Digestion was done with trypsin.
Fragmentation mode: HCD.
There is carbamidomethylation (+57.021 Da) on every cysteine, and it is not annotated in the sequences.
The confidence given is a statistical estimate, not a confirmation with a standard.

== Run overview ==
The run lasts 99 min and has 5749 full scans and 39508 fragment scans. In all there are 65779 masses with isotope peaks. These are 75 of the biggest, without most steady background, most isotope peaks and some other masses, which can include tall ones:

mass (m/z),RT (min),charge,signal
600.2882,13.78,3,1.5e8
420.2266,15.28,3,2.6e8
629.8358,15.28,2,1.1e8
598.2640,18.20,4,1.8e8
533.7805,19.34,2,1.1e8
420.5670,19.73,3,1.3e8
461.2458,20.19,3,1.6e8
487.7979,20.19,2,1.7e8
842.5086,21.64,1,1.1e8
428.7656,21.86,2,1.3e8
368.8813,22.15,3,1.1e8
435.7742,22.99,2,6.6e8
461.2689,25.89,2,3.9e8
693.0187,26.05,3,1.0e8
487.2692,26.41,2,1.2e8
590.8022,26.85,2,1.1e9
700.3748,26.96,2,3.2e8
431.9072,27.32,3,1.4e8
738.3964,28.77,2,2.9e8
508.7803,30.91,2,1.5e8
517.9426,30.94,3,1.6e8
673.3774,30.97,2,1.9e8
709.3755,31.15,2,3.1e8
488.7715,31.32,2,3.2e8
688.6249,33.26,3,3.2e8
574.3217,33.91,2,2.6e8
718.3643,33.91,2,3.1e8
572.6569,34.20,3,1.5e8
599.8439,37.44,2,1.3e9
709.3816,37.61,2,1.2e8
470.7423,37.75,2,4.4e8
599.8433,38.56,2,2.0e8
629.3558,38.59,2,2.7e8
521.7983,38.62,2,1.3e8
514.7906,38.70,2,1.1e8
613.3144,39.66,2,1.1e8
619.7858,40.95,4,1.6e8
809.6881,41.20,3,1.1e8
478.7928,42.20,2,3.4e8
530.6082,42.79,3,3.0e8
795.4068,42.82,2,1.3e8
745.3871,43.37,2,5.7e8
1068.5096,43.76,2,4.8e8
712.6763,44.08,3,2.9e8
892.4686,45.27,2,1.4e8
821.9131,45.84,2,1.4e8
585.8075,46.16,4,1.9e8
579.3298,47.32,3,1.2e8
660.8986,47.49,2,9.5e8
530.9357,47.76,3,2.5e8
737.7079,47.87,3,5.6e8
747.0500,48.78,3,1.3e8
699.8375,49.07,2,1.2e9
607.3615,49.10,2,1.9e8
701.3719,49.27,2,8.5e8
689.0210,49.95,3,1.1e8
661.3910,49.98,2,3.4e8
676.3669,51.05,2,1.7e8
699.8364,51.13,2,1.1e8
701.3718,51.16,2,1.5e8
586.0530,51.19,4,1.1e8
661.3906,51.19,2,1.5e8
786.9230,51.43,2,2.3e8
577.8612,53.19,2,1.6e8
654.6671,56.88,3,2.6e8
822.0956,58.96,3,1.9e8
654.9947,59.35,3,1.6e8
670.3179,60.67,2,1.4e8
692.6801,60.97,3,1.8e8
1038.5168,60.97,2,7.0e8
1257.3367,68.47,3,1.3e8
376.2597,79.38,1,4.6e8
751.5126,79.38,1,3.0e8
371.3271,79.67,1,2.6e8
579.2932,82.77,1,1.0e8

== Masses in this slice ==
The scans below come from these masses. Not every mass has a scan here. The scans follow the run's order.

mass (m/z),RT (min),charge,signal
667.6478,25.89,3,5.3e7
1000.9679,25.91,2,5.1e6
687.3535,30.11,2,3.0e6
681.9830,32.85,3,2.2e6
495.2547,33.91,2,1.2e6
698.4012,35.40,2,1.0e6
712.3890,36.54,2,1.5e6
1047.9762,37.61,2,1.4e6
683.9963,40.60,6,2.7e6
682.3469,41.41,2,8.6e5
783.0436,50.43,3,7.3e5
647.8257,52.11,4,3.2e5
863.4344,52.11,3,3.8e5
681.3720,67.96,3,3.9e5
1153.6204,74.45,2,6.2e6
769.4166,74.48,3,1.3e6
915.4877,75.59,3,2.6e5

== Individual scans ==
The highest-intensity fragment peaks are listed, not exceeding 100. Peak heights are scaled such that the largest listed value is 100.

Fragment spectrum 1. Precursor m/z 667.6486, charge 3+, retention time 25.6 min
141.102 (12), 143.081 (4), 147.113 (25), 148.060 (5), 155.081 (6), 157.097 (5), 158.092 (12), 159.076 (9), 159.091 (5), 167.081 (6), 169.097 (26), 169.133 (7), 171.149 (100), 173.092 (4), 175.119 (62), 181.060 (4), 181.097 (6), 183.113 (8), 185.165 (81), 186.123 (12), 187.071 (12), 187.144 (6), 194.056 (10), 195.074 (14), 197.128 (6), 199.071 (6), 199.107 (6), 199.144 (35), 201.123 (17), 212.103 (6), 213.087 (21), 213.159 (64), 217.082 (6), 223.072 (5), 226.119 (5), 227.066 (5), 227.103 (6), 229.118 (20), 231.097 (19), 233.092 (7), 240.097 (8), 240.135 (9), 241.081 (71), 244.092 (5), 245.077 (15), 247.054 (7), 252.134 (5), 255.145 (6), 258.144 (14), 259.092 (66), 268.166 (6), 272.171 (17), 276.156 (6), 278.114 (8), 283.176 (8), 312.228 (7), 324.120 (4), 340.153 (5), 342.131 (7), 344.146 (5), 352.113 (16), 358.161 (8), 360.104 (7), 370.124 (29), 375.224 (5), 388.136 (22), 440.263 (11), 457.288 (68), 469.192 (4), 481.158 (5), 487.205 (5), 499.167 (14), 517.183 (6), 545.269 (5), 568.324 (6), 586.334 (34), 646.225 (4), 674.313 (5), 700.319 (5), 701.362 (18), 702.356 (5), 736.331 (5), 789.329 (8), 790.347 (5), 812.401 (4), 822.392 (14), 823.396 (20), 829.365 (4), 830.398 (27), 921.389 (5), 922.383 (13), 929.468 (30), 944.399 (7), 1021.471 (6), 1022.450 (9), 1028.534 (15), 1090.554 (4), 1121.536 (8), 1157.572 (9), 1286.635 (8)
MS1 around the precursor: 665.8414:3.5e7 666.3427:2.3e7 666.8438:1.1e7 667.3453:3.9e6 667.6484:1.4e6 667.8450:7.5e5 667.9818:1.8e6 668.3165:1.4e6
Plausible peptides:
* VVEEEEEEVVEDEPGKR - secure
Fragment ions:
mz,ion
158.092,y1-NH3
171.149,a2
175.119,y1
199.144,b2
283.176,int. PGK
324.120,int. DEP-H2O
340.153,int. VEE-H2O
342.131,int. DEP
344.146,int. VED
358.161,int. VEE
370.124,int. EEE-H2O
388.136,int. EEE
440.263,y4-NH3
457.288,y4
487.205,int. VEEE
568.324,y5-H2O
586.334,y5
701.362,y6
812.401,y7-H2O
830.398,y7
929.468,y8
1028.534,y9
1157.572,y10
1286.635,y11

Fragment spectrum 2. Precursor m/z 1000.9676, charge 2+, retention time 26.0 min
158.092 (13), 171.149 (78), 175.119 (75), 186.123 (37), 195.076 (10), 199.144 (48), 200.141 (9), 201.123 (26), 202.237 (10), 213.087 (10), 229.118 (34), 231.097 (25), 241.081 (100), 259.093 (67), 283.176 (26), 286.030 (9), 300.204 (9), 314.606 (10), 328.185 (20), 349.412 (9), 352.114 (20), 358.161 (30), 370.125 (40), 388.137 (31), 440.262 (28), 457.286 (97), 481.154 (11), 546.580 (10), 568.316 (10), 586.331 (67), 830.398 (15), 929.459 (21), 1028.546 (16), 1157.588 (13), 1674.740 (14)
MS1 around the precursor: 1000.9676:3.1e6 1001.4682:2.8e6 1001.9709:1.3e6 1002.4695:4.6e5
The same neutral mass as scan 1, at another charge and at about the same time. Shared peaks include scan 1's b2, y1, y4, y5, y7, y8, y9 and y10.
Plausible peptides:
* VVEEEEEEVVEDEPGKR - secure
Fragment ions:
mz,ion
158.092,y1-NH3
171.149,a2
175.119,y1
186.123,int. GK
199.144,b2
201.123,int. VE-CO
229.118,int. VE
231.097,int. EE-CO
241.081,int. EE-H2O
259.093,int. EE
283.176,int. PGK
328.185,b3
358.161,int. VEE
370.125,int. EEE-H2O
388.137,int. EEE
440.262,y4-NH3
457.286,y4
568.316,y5-H2O
586.331,y5
830.398,y7
929.459,y8
1028.546,y9
1157.588,y10

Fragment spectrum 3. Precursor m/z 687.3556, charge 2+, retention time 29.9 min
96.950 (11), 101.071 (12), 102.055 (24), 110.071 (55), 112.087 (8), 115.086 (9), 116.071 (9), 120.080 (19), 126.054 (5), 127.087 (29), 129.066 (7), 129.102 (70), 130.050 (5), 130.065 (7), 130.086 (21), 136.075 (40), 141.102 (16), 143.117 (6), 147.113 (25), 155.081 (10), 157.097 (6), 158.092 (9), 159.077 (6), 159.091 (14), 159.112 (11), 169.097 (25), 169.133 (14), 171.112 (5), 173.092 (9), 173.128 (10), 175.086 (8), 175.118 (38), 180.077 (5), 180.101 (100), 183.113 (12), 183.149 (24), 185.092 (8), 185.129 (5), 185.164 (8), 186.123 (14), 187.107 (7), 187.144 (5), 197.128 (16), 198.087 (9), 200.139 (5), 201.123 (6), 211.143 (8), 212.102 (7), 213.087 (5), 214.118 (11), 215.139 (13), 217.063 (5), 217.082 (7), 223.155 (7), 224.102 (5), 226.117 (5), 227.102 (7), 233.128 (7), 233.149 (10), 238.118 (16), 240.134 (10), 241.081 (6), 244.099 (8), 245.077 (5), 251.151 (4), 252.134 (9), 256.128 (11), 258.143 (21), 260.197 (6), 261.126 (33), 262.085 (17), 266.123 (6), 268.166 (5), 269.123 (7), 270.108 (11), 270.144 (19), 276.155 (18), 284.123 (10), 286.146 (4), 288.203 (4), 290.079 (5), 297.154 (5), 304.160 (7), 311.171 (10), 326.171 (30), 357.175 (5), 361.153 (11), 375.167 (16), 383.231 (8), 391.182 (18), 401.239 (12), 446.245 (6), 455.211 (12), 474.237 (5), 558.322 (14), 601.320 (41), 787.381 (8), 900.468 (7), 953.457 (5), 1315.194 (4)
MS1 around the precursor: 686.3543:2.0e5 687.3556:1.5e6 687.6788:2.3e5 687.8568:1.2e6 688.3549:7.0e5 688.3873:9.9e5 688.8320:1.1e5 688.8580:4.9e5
Plausible peptides:
* IM(ox)NVIGEPIDEK - secure
Fragment ions:
mz,ion
102.055,Imm-E
129.102,y1-H2O
130.086,y1-NH3
147.113,y1
197.128,b2-CH4SO
258.143,y2-H2O
261.126,b2
276.155,y2
311.171,b3-CH4SO
357.175,y6-NH3²⁺
375.167,b3
391.182,y3
446.245,a4
474.237,b4
601.320,y5
787.381,y7
900.468,y8

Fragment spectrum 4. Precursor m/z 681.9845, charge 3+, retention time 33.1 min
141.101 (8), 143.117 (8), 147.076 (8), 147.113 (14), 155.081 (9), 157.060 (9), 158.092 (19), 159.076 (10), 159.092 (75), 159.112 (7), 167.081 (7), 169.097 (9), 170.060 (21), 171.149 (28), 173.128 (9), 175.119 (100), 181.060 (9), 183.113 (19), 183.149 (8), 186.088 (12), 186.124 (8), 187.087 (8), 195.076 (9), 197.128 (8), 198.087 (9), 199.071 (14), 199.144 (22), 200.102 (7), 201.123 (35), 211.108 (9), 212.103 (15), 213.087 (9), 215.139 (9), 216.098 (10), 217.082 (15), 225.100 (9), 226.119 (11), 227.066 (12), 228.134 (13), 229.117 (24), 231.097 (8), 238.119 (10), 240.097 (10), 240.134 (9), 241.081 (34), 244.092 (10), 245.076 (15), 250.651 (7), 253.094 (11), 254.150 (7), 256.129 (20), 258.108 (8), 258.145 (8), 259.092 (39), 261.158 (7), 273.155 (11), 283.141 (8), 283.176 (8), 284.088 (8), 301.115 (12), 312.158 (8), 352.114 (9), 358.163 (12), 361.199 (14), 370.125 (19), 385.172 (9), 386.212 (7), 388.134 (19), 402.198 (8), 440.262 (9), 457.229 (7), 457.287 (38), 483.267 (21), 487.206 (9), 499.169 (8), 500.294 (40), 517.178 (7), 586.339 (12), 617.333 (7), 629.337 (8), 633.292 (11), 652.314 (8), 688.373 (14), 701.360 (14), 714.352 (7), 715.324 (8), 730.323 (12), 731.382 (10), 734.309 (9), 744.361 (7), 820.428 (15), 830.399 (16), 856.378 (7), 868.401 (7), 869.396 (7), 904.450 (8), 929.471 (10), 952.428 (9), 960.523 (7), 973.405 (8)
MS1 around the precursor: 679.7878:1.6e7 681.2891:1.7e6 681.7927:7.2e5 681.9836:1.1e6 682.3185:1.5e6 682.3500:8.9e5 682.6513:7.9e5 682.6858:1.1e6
Compared with scan 1, the neutral mass is about 43.01 Da heavier. Recurring here: scan 1's b2 and y1. Moved by the same mass: scan 1's y4 to 500.294, y5 to 629.337, y6 to 744.361.
Plausible peptides:
* VVEEEEEEVVEDEPGK(carb)R - favoured
Fragment ions:
mz,ion
158.092,y1-NH3
171.149,a2
175.119,y1
199.144,b2
250.651,y4²⁺
358.163,int. VEE
370.125,int. EEE-H2O
386.212,y3-NH3
388.134,int. EEE
457.229,b4
483.267,y4-NH3
487.206,int. VEEE
500.294,y4
517.178,int. EEEE
629.337,y5
744.361,y6
856.378,y7-NH3
973.405,b8

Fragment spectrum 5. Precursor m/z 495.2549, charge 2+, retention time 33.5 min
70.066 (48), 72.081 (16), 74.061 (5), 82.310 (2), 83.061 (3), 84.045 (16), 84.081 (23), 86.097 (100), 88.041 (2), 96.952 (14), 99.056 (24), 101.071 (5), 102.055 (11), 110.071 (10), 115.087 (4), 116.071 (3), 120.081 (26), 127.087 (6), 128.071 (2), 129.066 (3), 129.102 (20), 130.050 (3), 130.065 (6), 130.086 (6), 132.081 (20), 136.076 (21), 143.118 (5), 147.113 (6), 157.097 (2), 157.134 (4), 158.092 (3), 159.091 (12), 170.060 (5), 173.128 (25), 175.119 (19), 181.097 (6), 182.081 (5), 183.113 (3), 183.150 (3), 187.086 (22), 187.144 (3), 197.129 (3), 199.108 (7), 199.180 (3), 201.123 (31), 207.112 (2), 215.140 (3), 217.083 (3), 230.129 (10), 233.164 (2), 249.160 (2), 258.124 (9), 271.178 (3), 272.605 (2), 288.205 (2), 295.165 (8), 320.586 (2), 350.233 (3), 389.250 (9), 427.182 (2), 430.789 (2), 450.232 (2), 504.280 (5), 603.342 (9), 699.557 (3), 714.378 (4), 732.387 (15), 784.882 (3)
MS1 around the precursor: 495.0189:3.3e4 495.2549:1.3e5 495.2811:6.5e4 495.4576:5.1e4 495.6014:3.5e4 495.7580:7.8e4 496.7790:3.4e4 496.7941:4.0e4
Plausible peptides:
* AWEVDTLR - probable
Fragment ions:
mz,ion
72.081,Imm-V
74.061,Imm-T
84.045,Imm-E-H2O
86.097,Imm-L/I
88.041,Imm-D
102.055,Imm-E
158.092,y1-NH3
159.091,Imm-W
175.119,y1
230.129,a2
258.124,b2
271.178,y2-NH3
288.205,y2
389.250,y3
504.280,y4
603.342,y5
714.378,y6-H2O
732.387,y6

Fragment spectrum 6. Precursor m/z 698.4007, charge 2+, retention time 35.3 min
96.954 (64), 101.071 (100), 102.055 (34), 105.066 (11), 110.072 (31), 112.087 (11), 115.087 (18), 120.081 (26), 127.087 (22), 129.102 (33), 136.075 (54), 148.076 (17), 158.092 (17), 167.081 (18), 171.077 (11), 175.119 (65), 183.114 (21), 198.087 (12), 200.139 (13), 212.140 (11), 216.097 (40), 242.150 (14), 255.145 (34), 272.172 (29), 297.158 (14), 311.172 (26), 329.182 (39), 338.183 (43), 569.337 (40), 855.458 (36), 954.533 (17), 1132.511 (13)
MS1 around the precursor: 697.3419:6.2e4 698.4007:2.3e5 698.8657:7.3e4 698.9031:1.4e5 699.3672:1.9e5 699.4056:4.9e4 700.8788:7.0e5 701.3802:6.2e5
Plausible peptides:
* LSQLVNTAPSIPR - secure
Fragment ions:
mz,ion
101.071,Imm-Q
112.087,Imm-R-NH3
158.092,y1-NH3
175.119,y1
183.114,b2-H2O
255.145,y2-NH3
272.172,y2
311.172,b3-H2O
329.182,b3
569.337,y5
855.458,y8
954.533,y9

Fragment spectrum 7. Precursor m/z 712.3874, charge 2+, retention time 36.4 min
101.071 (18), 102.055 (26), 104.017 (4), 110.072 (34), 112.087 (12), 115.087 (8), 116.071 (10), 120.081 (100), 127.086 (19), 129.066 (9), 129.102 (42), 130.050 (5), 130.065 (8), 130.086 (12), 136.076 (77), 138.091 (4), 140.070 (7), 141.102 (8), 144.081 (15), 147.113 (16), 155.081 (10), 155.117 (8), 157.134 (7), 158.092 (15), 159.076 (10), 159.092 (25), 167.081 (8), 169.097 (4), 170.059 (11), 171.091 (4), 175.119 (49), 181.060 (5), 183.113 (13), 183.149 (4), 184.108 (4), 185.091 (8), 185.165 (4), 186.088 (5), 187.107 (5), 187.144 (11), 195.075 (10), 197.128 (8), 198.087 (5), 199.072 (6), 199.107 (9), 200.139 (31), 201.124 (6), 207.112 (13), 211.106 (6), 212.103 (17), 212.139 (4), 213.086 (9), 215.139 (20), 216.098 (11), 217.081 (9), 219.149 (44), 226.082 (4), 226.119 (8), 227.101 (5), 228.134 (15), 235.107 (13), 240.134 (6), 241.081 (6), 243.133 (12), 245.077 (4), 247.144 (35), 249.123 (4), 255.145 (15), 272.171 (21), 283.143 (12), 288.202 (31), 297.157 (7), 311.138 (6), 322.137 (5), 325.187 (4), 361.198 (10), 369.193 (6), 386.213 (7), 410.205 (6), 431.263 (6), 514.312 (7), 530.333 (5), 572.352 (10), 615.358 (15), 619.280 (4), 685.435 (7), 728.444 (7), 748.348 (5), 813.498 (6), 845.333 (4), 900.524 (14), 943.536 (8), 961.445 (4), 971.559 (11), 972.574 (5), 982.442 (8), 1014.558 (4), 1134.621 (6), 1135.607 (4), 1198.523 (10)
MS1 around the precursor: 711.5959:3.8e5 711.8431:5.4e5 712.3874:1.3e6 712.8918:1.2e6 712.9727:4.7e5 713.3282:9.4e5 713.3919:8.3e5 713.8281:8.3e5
Plausible peptides:
* VFYASQLTAK(carb)PR - uncertain
* VFYASQITAK(carb)PR - uncertain
The I/L forms fit the peaks equally well.
Fragment ions, taking the likeliest candidate:
mz,ion
101.071,Imm-Q
112.087,Imm-R-NH3
120.081,Imm-F
136.076,Imm-Y
158.092,y1-NH3
175.119,y1
219.149,a2
247.144,b2
255.145,y2-NH3
272.171,y2
322.137,int. YAS
410.205,b3
514.312,y4
615.358,y5
728.444,y6
943.536,y8
1014.558,y9

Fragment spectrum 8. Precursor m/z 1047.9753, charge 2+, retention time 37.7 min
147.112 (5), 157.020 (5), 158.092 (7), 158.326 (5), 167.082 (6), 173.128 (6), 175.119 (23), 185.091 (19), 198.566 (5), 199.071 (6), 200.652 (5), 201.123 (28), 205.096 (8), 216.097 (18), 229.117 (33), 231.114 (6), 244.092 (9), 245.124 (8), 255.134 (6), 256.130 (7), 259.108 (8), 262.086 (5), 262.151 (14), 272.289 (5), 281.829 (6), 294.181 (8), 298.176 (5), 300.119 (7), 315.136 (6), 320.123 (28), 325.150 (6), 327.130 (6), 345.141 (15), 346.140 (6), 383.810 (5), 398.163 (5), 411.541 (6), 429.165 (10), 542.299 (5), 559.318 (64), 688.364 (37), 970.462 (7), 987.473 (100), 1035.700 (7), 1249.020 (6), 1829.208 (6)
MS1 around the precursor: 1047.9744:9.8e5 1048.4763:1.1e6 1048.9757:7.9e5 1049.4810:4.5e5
Plausible peptides:
* VEFGDATTTADPSDEPSISR - probable
Fragment ions:
mz,ion
158.092,y1-NH3
167.082,int. PS-H2O
175.119,y1
185.091,int. PS
201.123,a2
205.096,int. FG
229.117,b2
244.092,int. GDA
245.124,y2-NH3
262.151,y2
298.176,int. PSI
300.119,int. DPS
320.123,int. FGD
345.141,int. GDAT
559.318,y5
688.364,y6
987.473,y9

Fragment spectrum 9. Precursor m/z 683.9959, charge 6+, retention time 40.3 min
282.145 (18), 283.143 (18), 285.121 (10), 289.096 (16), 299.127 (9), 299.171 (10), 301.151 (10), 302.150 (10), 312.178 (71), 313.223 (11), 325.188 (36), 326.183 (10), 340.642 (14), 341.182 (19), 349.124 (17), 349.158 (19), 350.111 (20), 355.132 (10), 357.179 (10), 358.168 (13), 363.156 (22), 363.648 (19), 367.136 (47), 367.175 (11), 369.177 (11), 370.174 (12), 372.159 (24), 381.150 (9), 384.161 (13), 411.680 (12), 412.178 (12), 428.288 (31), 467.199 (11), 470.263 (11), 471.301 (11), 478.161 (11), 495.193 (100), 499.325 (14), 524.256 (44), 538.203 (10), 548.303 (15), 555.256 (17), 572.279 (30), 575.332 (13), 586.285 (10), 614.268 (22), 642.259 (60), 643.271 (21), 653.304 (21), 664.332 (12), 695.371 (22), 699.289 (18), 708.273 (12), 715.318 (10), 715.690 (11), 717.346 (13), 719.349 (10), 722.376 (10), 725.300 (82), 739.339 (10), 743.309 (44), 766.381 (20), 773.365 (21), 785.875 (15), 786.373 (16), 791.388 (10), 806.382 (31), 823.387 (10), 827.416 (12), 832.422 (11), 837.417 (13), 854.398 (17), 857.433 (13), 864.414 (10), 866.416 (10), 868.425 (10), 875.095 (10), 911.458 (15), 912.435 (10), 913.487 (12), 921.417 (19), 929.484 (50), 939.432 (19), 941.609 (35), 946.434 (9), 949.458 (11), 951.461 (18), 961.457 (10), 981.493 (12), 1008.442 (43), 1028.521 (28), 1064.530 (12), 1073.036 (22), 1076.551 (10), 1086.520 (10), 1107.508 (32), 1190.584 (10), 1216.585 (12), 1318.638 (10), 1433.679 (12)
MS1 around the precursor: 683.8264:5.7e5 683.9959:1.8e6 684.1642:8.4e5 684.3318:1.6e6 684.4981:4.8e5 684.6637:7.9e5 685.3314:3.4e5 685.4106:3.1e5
Plausible peptides:
* NHDQFTPVFNTSAQTQHPNIIHHDQNFPHFSNVTK at M+1 - favoured
* NHDQFTPVFN(deam)TSAQTQHPNIIHHDQNFPHFSNVTK - outside chance
Deamidation and a 13C precursor both add about 1 Da.
Fragment ions, taking the likeliest candidate:
mz,ion
301.151,int. AQT
325.188,int. PNI
349.124,b3-H2O
350.111,b3-NH3
363.156,b6-H2O²⁺
363.648,b6-NH3²⁺
367.136,b3
372.159,b6²⁺
381.150,int. HDQ
411.680,b7-H2O²⁺
412.178,b7-NH3²⁺
467.199,a4
478.161,b4-NH3
495.193,b4
524.256,y13³⁺
548.303,y5
575.332,int. PNIIH
614.268,a5
642.259,b5
695.371,y6
715.318,a6
715.690,y18³⁺
717.346,y12²⁺
725.300,b6-H2O
743.309,b6
785.875,y13²⁺
786.373,y13²⁺ iso1
832.422,y7
854.398,y14²⁺
911.458,y8-H2O
921.417,b8-H2O
929.484,y8
939.432,b8
1064.530,y18-NH3²⁺
1073.036,y18²⁺
1076.551,y9
1190.584,y10
1318.638,y11
1433.679,y12

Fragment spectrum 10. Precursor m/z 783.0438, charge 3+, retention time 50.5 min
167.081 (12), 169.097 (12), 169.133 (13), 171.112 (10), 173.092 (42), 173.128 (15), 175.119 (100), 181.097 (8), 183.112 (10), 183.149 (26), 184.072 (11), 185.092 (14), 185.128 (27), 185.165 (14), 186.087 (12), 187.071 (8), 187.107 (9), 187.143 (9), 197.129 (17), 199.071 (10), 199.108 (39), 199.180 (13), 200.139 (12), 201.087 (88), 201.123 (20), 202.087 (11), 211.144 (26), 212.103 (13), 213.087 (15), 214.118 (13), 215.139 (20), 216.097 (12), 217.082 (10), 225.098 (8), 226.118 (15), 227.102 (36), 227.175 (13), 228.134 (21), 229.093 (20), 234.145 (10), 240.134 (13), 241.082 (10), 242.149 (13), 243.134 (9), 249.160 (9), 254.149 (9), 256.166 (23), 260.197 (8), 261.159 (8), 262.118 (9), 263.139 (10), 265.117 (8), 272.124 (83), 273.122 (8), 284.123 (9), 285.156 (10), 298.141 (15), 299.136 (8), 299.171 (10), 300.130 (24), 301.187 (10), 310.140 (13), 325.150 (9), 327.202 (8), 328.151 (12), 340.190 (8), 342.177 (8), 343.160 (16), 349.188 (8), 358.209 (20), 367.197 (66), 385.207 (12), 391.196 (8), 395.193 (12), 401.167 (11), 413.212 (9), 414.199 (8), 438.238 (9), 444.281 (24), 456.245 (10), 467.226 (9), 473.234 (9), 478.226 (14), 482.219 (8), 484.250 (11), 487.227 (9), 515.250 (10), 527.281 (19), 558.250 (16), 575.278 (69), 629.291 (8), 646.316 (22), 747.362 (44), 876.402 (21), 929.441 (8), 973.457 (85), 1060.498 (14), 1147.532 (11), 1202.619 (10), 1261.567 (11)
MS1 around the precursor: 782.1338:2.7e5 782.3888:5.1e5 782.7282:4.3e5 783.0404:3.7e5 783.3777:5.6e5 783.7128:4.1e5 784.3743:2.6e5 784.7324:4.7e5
Plausible peptides:
* AEALAALNNAFNSSPETAPSTDR - secure
Fragment ions:
mz,ion
167.081,int. SP-H2O
169.097,int. AP
173.092,a2
175.119,y1
185.092,int. SP
185.128,int. AL
186.087,int. NA
199.071,int. TD-H2O
199.108,int. PE-CO
200.139,int. LN-CO
201.087,b2
217.082,int. TD
227.102,int. PE
228.134,int. LN
229.093,int. NN
256.166,int. ALA
262.118,int. FN
272.124,b3
273.122,y2-NH3
299.171,int. ALN
300.130,int. NNA
310.140,int. PET-H2O
327.202,int. ALAA
328.151,int. PET
342.177,int. LNN
367.197,b4-H2O
385.207,b4
391.196,y3
401.167,int. SSPE
413.212,int. ALNN
438.238,b5-H2O
456.245,b5
478.226,y4
487.227,y9²⁺
527.281,b6
558.250,y5-NH3
575.278,y5
629.291,y6-NH3
646.316,y6
747.362,y7
876.402,y8
973.457,y9
1060.498,y10
1147.532,y11
1261.567,y12

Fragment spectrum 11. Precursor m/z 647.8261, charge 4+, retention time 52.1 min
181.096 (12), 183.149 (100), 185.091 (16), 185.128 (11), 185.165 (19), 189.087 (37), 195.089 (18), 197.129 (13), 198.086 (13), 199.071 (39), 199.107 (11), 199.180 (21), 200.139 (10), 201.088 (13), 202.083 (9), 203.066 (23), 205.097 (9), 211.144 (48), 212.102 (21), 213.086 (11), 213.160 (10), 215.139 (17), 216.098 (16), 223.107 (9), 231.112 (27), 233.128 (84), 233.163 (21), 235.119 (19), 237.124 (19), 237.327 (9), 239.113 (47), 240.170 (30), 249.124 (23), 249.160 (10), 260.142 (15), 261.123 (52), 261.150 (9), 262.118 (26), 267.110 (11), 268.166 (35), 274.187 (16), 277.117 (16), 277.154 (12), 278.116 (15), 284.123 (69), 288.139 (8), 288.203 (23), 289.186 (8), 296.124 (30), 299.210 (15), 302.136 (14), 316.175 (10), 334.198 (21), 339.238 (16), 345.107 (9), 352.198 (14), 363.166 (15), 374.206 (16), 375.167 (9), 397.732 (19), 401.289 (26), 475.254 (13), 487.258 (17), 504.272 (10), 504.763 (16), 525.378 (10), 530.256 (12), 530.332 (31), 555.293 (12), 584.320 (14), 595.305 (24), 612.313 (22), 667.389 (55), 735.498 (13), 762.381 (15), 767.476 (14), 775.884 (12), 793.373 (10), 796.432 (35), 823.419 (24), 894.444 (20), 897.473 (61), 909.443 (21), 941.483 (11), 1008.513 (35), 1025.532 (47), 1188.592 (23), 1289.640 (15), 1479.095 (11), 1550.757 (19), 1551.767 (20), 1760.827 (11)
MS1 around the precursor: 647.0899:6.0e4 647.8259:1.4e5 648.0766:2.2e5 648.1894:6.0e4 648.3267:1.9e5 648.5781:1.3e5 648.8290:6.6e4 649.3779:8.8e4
Plausible peptides:
* ESPYLTHPIFNTYQTEHELLR - secure
Fragment ions:
mz,ion
189.087,a2
199.071,b2-H2O
288.203,y2
296.124,b3-H2O
334.198,y5²⁺
352.198,int. LTH
363.166,int. FNT
374.206,int. PYL
401.289,y3
475.254,int. PYLT
504.272,y8-H2O²⁺
504.763,y8-NH3²⁺
530.332,y4
555.293,y13³⁺
612.313,int. PYLTH
667.389,y5
775.884,y12²⁺
796.432,y6
823.419,y13-H2O²⁺
897.473,y7
1008.513,y8-NH3
1025.532,y8
1188.592,y9
1289.640,y10
1550.757,y12
1551.767,y12 iso1

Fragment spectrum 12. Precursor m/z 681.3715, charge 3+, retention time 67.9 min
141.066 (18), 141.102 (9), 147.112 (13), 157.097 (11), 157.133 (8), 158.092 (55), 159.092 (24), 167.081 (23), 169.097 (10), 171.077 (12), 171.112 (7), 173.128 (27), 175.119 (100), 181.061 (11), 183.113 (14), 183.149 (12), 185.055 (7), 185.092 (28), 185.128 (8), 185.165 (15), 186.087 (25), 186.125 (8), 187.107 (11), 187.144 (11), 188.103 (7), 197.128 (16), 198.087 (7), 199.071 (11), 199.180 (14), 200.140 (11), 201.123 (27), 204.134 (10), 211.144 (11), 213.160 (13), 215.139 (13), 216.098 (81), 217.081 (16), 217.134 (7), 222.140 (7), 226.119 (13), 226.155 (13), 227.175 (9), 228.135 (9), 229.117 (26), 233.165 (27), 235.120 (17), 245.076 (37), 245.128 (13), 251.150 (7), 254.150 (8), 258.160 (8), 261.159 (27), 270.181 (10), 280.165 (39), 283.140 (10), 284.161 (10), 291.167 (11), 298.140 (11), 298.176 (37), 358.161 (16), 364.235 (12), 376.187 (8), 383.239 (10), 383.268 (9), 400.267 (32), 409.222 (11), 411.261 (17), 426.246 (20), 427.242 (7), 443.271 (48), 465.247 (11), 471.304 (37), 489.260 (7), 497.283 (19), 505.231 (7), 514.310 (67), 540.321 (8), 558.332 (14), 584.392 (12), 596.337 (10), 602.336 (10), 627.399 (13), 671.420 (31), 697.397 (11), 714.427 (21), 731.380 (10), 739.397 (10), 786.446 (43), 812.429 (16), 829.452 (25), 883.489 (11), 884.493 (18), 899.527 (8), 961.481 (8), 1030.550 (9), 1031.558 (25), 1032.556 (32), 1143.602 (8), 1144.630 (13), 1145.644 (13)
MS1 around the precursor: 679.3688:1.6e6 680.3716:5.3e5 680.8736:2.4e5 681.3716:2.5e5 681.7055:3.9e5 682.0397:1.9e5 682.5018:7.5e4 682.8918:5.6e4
Plausible peptides:
* NAPSIIFIDEIDSIAPK(carb)R - probable
Fragment ions:
mz,ion
158.092,a2
175.119,y1
186.087,b2
222.140,y3²⁺
280.165,int. PSI-H2O
283.140,b3
298.176,int. PSI
358.161,int. IDE
376.187,int. FID
411.261,int. PSII
426.246,y3-NH3
443.271,y3
465.247,b5-H2O
497.283,y4-NH3
505.231,int. FIDE
514.310,y4
558.332,int. PSIIF
596.337,b6
627.399,y5
697.397,y6-NH3
714.427,y6
812.429,y7-NH3
829.452,y7

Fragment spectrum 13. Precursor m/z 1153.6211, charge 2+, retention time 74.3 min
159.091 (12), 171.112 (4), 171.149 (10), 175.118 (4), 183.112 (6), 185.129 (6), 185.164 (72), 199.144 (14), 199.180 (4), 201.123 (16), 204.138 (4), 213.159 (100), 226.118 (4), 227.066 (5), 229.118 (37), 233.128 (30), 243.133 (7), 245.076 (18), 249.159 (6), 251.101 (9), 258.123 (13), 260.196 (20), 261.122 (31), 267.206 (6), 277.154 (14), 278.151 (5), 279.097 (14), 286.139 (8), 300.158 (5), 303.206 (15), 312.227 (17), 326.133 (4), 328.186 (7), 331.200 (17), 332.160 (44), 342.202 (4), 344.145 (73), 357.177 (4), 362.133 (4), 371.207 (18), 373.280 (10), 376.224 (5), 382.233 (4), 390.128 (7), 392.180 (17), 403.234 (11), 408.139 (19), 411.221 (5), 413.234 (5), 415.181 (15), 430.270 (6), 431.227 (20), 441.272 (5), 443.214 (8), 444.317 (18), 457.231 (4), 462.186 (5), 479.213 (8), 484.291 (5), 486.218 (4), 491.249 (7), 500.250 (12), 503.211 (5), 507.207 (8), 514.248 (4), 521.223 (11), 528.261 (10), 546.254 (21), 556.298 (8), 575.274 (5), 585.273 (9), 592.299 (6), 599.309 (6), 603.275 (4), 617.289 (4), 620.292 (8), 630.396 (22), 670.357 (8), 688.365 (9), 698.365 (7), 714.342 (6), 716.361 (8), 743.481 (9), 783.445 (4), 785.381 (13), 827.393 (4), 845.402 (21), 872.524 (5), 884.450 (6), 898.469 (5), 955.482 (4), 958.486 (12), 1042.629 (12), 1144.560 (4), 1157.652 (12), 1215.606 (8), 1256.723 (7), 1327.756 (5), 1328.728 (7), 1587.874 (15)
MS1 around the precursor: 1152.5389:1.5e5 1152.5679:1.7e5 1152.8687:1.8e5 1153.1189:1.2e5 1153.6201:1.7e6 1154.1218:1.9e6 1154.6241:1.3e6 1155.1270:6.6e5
Plausible peptides:
* LVVEDYPYAVDGLEIWAIIK - secure
Fragment ions:
mz,ion
159.091,Imm-W
185.164,a2
213.159,b2
260.196,y2
286.139,int. AVD
312.227,b3
326.133,int. VED-H2O
328.186,int. VVE
332.160,int. PYA
344.145,int. VED
371.207,int. IWA
373.280,y3
390.128,int. EDY-H2O
408.139,int. EDY
415.181,int. DGLE
431.227,int. PYAV
441.272,b4
443.214,int. VVED
444.317,y4
484.291,int. IWAI
500.250,int. EIWA
507.207,int. VEDY
546.254,int. PYAVD
556.298,b5
603.275,int. PYAVDG
630.396,y5
743.481,y6
872.524,y7
1042.629,y9
1157.652,y10
1256.723,y11
1327.756,y12
1587.874,y14

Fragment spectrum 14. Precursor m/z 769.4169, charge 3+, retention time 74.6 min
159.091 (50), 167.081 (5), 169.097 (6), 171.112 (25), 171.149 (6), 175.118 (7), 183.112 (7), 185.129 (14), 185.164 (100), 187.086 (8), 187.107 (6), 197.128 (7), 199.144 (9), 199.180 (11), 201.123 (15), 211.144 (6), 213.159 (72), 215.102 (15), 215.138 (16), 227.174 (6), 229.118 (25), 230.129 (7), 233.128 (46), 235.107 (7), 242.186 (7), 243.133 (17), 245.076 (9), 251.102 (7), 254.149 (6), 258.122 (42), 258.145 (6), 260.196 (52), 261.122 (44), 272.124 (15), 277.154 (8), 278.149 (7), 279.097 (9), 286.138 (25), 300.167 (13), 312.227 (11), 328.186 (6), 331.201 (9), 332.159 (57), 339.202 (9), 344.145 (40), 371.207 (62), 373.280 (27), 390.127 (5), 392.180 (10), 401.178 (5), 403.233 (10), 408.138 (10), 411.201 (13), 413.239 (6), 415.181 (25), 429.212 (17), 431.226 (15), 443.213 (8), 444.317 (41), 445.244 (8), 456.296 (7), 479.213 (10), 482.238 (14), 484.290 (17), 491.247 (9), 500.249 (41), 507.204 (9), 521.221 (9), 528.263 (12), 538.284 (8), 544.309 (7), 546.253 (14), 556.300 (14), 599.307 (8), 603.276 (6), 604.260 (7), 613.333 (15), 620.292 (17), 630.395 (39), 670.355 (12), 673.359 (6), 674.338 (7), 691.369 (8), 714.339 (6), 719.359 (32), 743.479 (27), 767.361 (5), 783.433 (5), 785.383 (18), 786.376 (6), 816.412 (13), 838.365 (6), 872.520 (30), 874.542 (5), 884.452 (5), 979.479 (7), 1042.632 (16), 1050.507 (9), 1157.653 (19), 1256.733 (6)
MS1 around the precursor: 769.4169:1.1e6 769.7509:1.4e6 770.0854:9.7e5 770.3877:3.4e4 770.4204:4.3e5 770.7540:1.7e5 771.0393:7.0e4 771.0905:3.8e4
The same neutral mass as scan 13, in a different charge state and at about the same time. The peaks in common include that scan's y2, y3, y4, y5, y6, y7, y9 and y10.
Plausible peptides:
* LVVEDYPYAVDGLEIWAIIK - secure
Fragment ions:
mz,ion
159.091,Imm-W
185.164,a2
213.159,b2
242.186,y2-H2O
260.196,y2
272.124,int. VDG
286.138,int. AVD
312.227,b3
328.186,int. VVE
332.159,int. PYA
344.145,int. VED
371.207,int. IWA
373.280,y3
390.127,int. EDY-H2O
408.138,int. EDY
411.201,int. EIW-H2O
413.239,int. GLEI
415.181,int. DGLE
429.212,int. EIW
431.226,int. PYAV
443.213,int. VVED
444.317,y4
484.290,int. IWAI
500.249,int. EIWA
507.204,int. VEDY
538.284,b5-H2O
546.253,int. PYAVD
556.300,b5
603.276,int. PYAVDG
630.395,y5
691.369,a6
719.359,b6
743.479,y6
816.412,b7
872.520,y7
979.479,b8
1042.632,y9
1050.507,b9
1157.653,y10

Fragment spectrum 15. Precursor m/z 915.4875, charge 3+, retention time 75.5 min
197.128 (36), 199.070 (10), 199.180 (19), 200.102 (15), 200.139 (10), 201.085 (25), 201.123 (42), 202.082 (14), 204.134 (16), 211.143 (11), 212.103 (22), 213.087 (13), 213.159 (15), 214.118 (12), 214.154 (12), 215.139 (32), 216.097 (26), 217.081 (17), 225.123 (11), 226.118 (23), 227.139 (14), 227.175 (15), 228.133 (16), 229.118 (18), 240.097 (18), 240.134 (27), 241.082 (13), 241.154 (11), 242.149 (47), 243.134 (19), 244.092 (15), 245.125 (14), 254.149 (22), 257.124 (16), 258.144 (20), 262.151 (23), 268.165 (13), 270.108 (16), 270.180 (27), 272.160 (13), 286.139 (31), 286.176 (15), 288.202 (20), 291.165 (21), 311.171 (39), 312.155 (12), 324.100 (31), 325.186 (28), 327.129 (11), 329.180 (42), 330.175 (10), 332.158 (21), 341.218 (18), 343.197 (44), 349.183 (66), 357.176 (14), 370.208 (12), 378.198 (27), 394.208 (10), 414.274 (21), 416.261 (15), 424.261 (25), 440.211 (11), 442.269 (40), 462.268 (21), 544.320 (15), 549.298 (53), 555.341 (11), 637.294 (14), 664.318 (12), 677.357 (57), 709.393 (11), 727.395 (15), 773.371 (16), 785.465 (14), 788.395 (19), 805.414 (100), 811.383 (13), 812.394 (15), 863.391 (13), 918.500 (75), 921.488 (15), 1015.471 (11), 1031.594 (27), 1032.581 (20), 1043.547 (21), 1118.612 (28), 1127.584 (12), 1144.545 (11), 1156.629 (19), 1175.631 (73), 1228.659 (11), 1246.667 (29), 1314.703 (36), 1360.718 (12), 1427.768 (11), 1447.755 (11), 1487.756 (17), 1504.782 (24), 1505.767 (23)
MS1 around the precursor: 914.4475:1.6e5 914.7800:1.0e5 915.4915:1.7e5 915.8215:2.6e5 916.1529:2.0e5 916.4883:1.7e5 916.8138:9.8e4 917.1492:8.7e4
Plausible peptides:
* TAIGVLGDLADTLGSNAGSLIQQSLSSR - secure
Fragment ions:
mz,ion
197.128,int. TL-H2O
199.070,int. DT-H2O
199.180,int. LI-CO
201.123,int. SL
202.082,int. SN
213.159,int. VL
214.154,int. IQ-CO
215.139,int. TL
216.097,int. QS
217.081,int. DT
227.175,int. LI
229.118,int. DL
240.134,int. LGS-H2O
242.149,int. IQ
245.125,y2-NH3
254.149,int. TLG-H2O
257.124,int. QQ
258.144,int. LGS
262.151,y2
268.165,b3-H2O
270.180,int. IGV
272.160,int. TLG
286.139,int. LGD
286.176,b3
311.171,int. QSL-H2O
325.186,b4-H2O
329.180,int. QSL
330.175,y6-H2O²⁺
332.158,y3-NH3
341.218,int. AIGV
343.197,b4
349.183,y3
357.176,int. GDLA
370.208,int. IQQ
394.208,y7-H2O²⁺
414.274,a5
424.261,b5-H2O
442.269,b5
462.268,y4
549.298,y5
555.341,b6
677.357,y6
709.393,b8-H2O
727.395,b8
788.395,y7-NH3
805.414,y7
918.500,y8
1031.594,y9
1118.612,y10
1127.584,b12
1175.631,y11
1228.659,y12-H2O
1246.667,y12
1360.718,y13
1447.755,y14
1487.756,y15-NH3
1504.782,y15
Probably co-isolated: YCVQLSQIQAQISALEEQLQQIR [z=3] - y2 288.202, b2 324.100, y3 416.261, y4 544.320, y6 785.465, y8 1043.547, y9 1156.629, y11 1314.703

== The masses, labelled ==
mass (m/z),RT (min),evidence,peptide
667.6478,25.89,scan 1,VVEEEEEEVVEDEPGKR
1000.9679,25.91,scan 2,VVEEEEEEVVEDEPGKR
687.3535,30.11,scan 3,IM(ox)NVIGEPIDEK
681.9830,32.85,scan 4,VVEEEEEEVVEDEPGK(carb)R (uncertain)
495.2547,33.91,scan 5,AWEVDTLR
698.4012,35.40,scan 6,LSQLVNTAPSIPR
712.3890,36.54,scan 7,VFYASQLTAK(carb)PR (only a guess)
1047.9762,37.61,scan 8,VEFGDATTTADPSDEPSISR
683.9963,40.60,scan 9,NHDQFTPVFNTSAQTQHPNIIHHDQNFPHFSNVTK at M+1 (uncertain)
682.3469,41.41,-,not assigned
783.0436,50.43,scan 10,AEALAALNNAFNSSPETAPSTDR
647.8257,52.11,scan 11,ESPYLTHPIFNTYQTEHELLR
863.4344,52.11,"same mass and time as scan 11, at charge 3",ESPYLTHPIFNTYQTEHELLR
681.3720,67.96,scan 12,NAPSIIFIDEIDSIAPK(carb)R
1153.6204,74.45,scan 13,LVVEDYPYAVDGLEIWAIIK
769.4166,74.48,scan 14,LVVEDYPYAVDGLEIWAIIK
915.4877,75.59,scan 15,TAIGVLGDLADTLGSNAGSLIQQSLSSR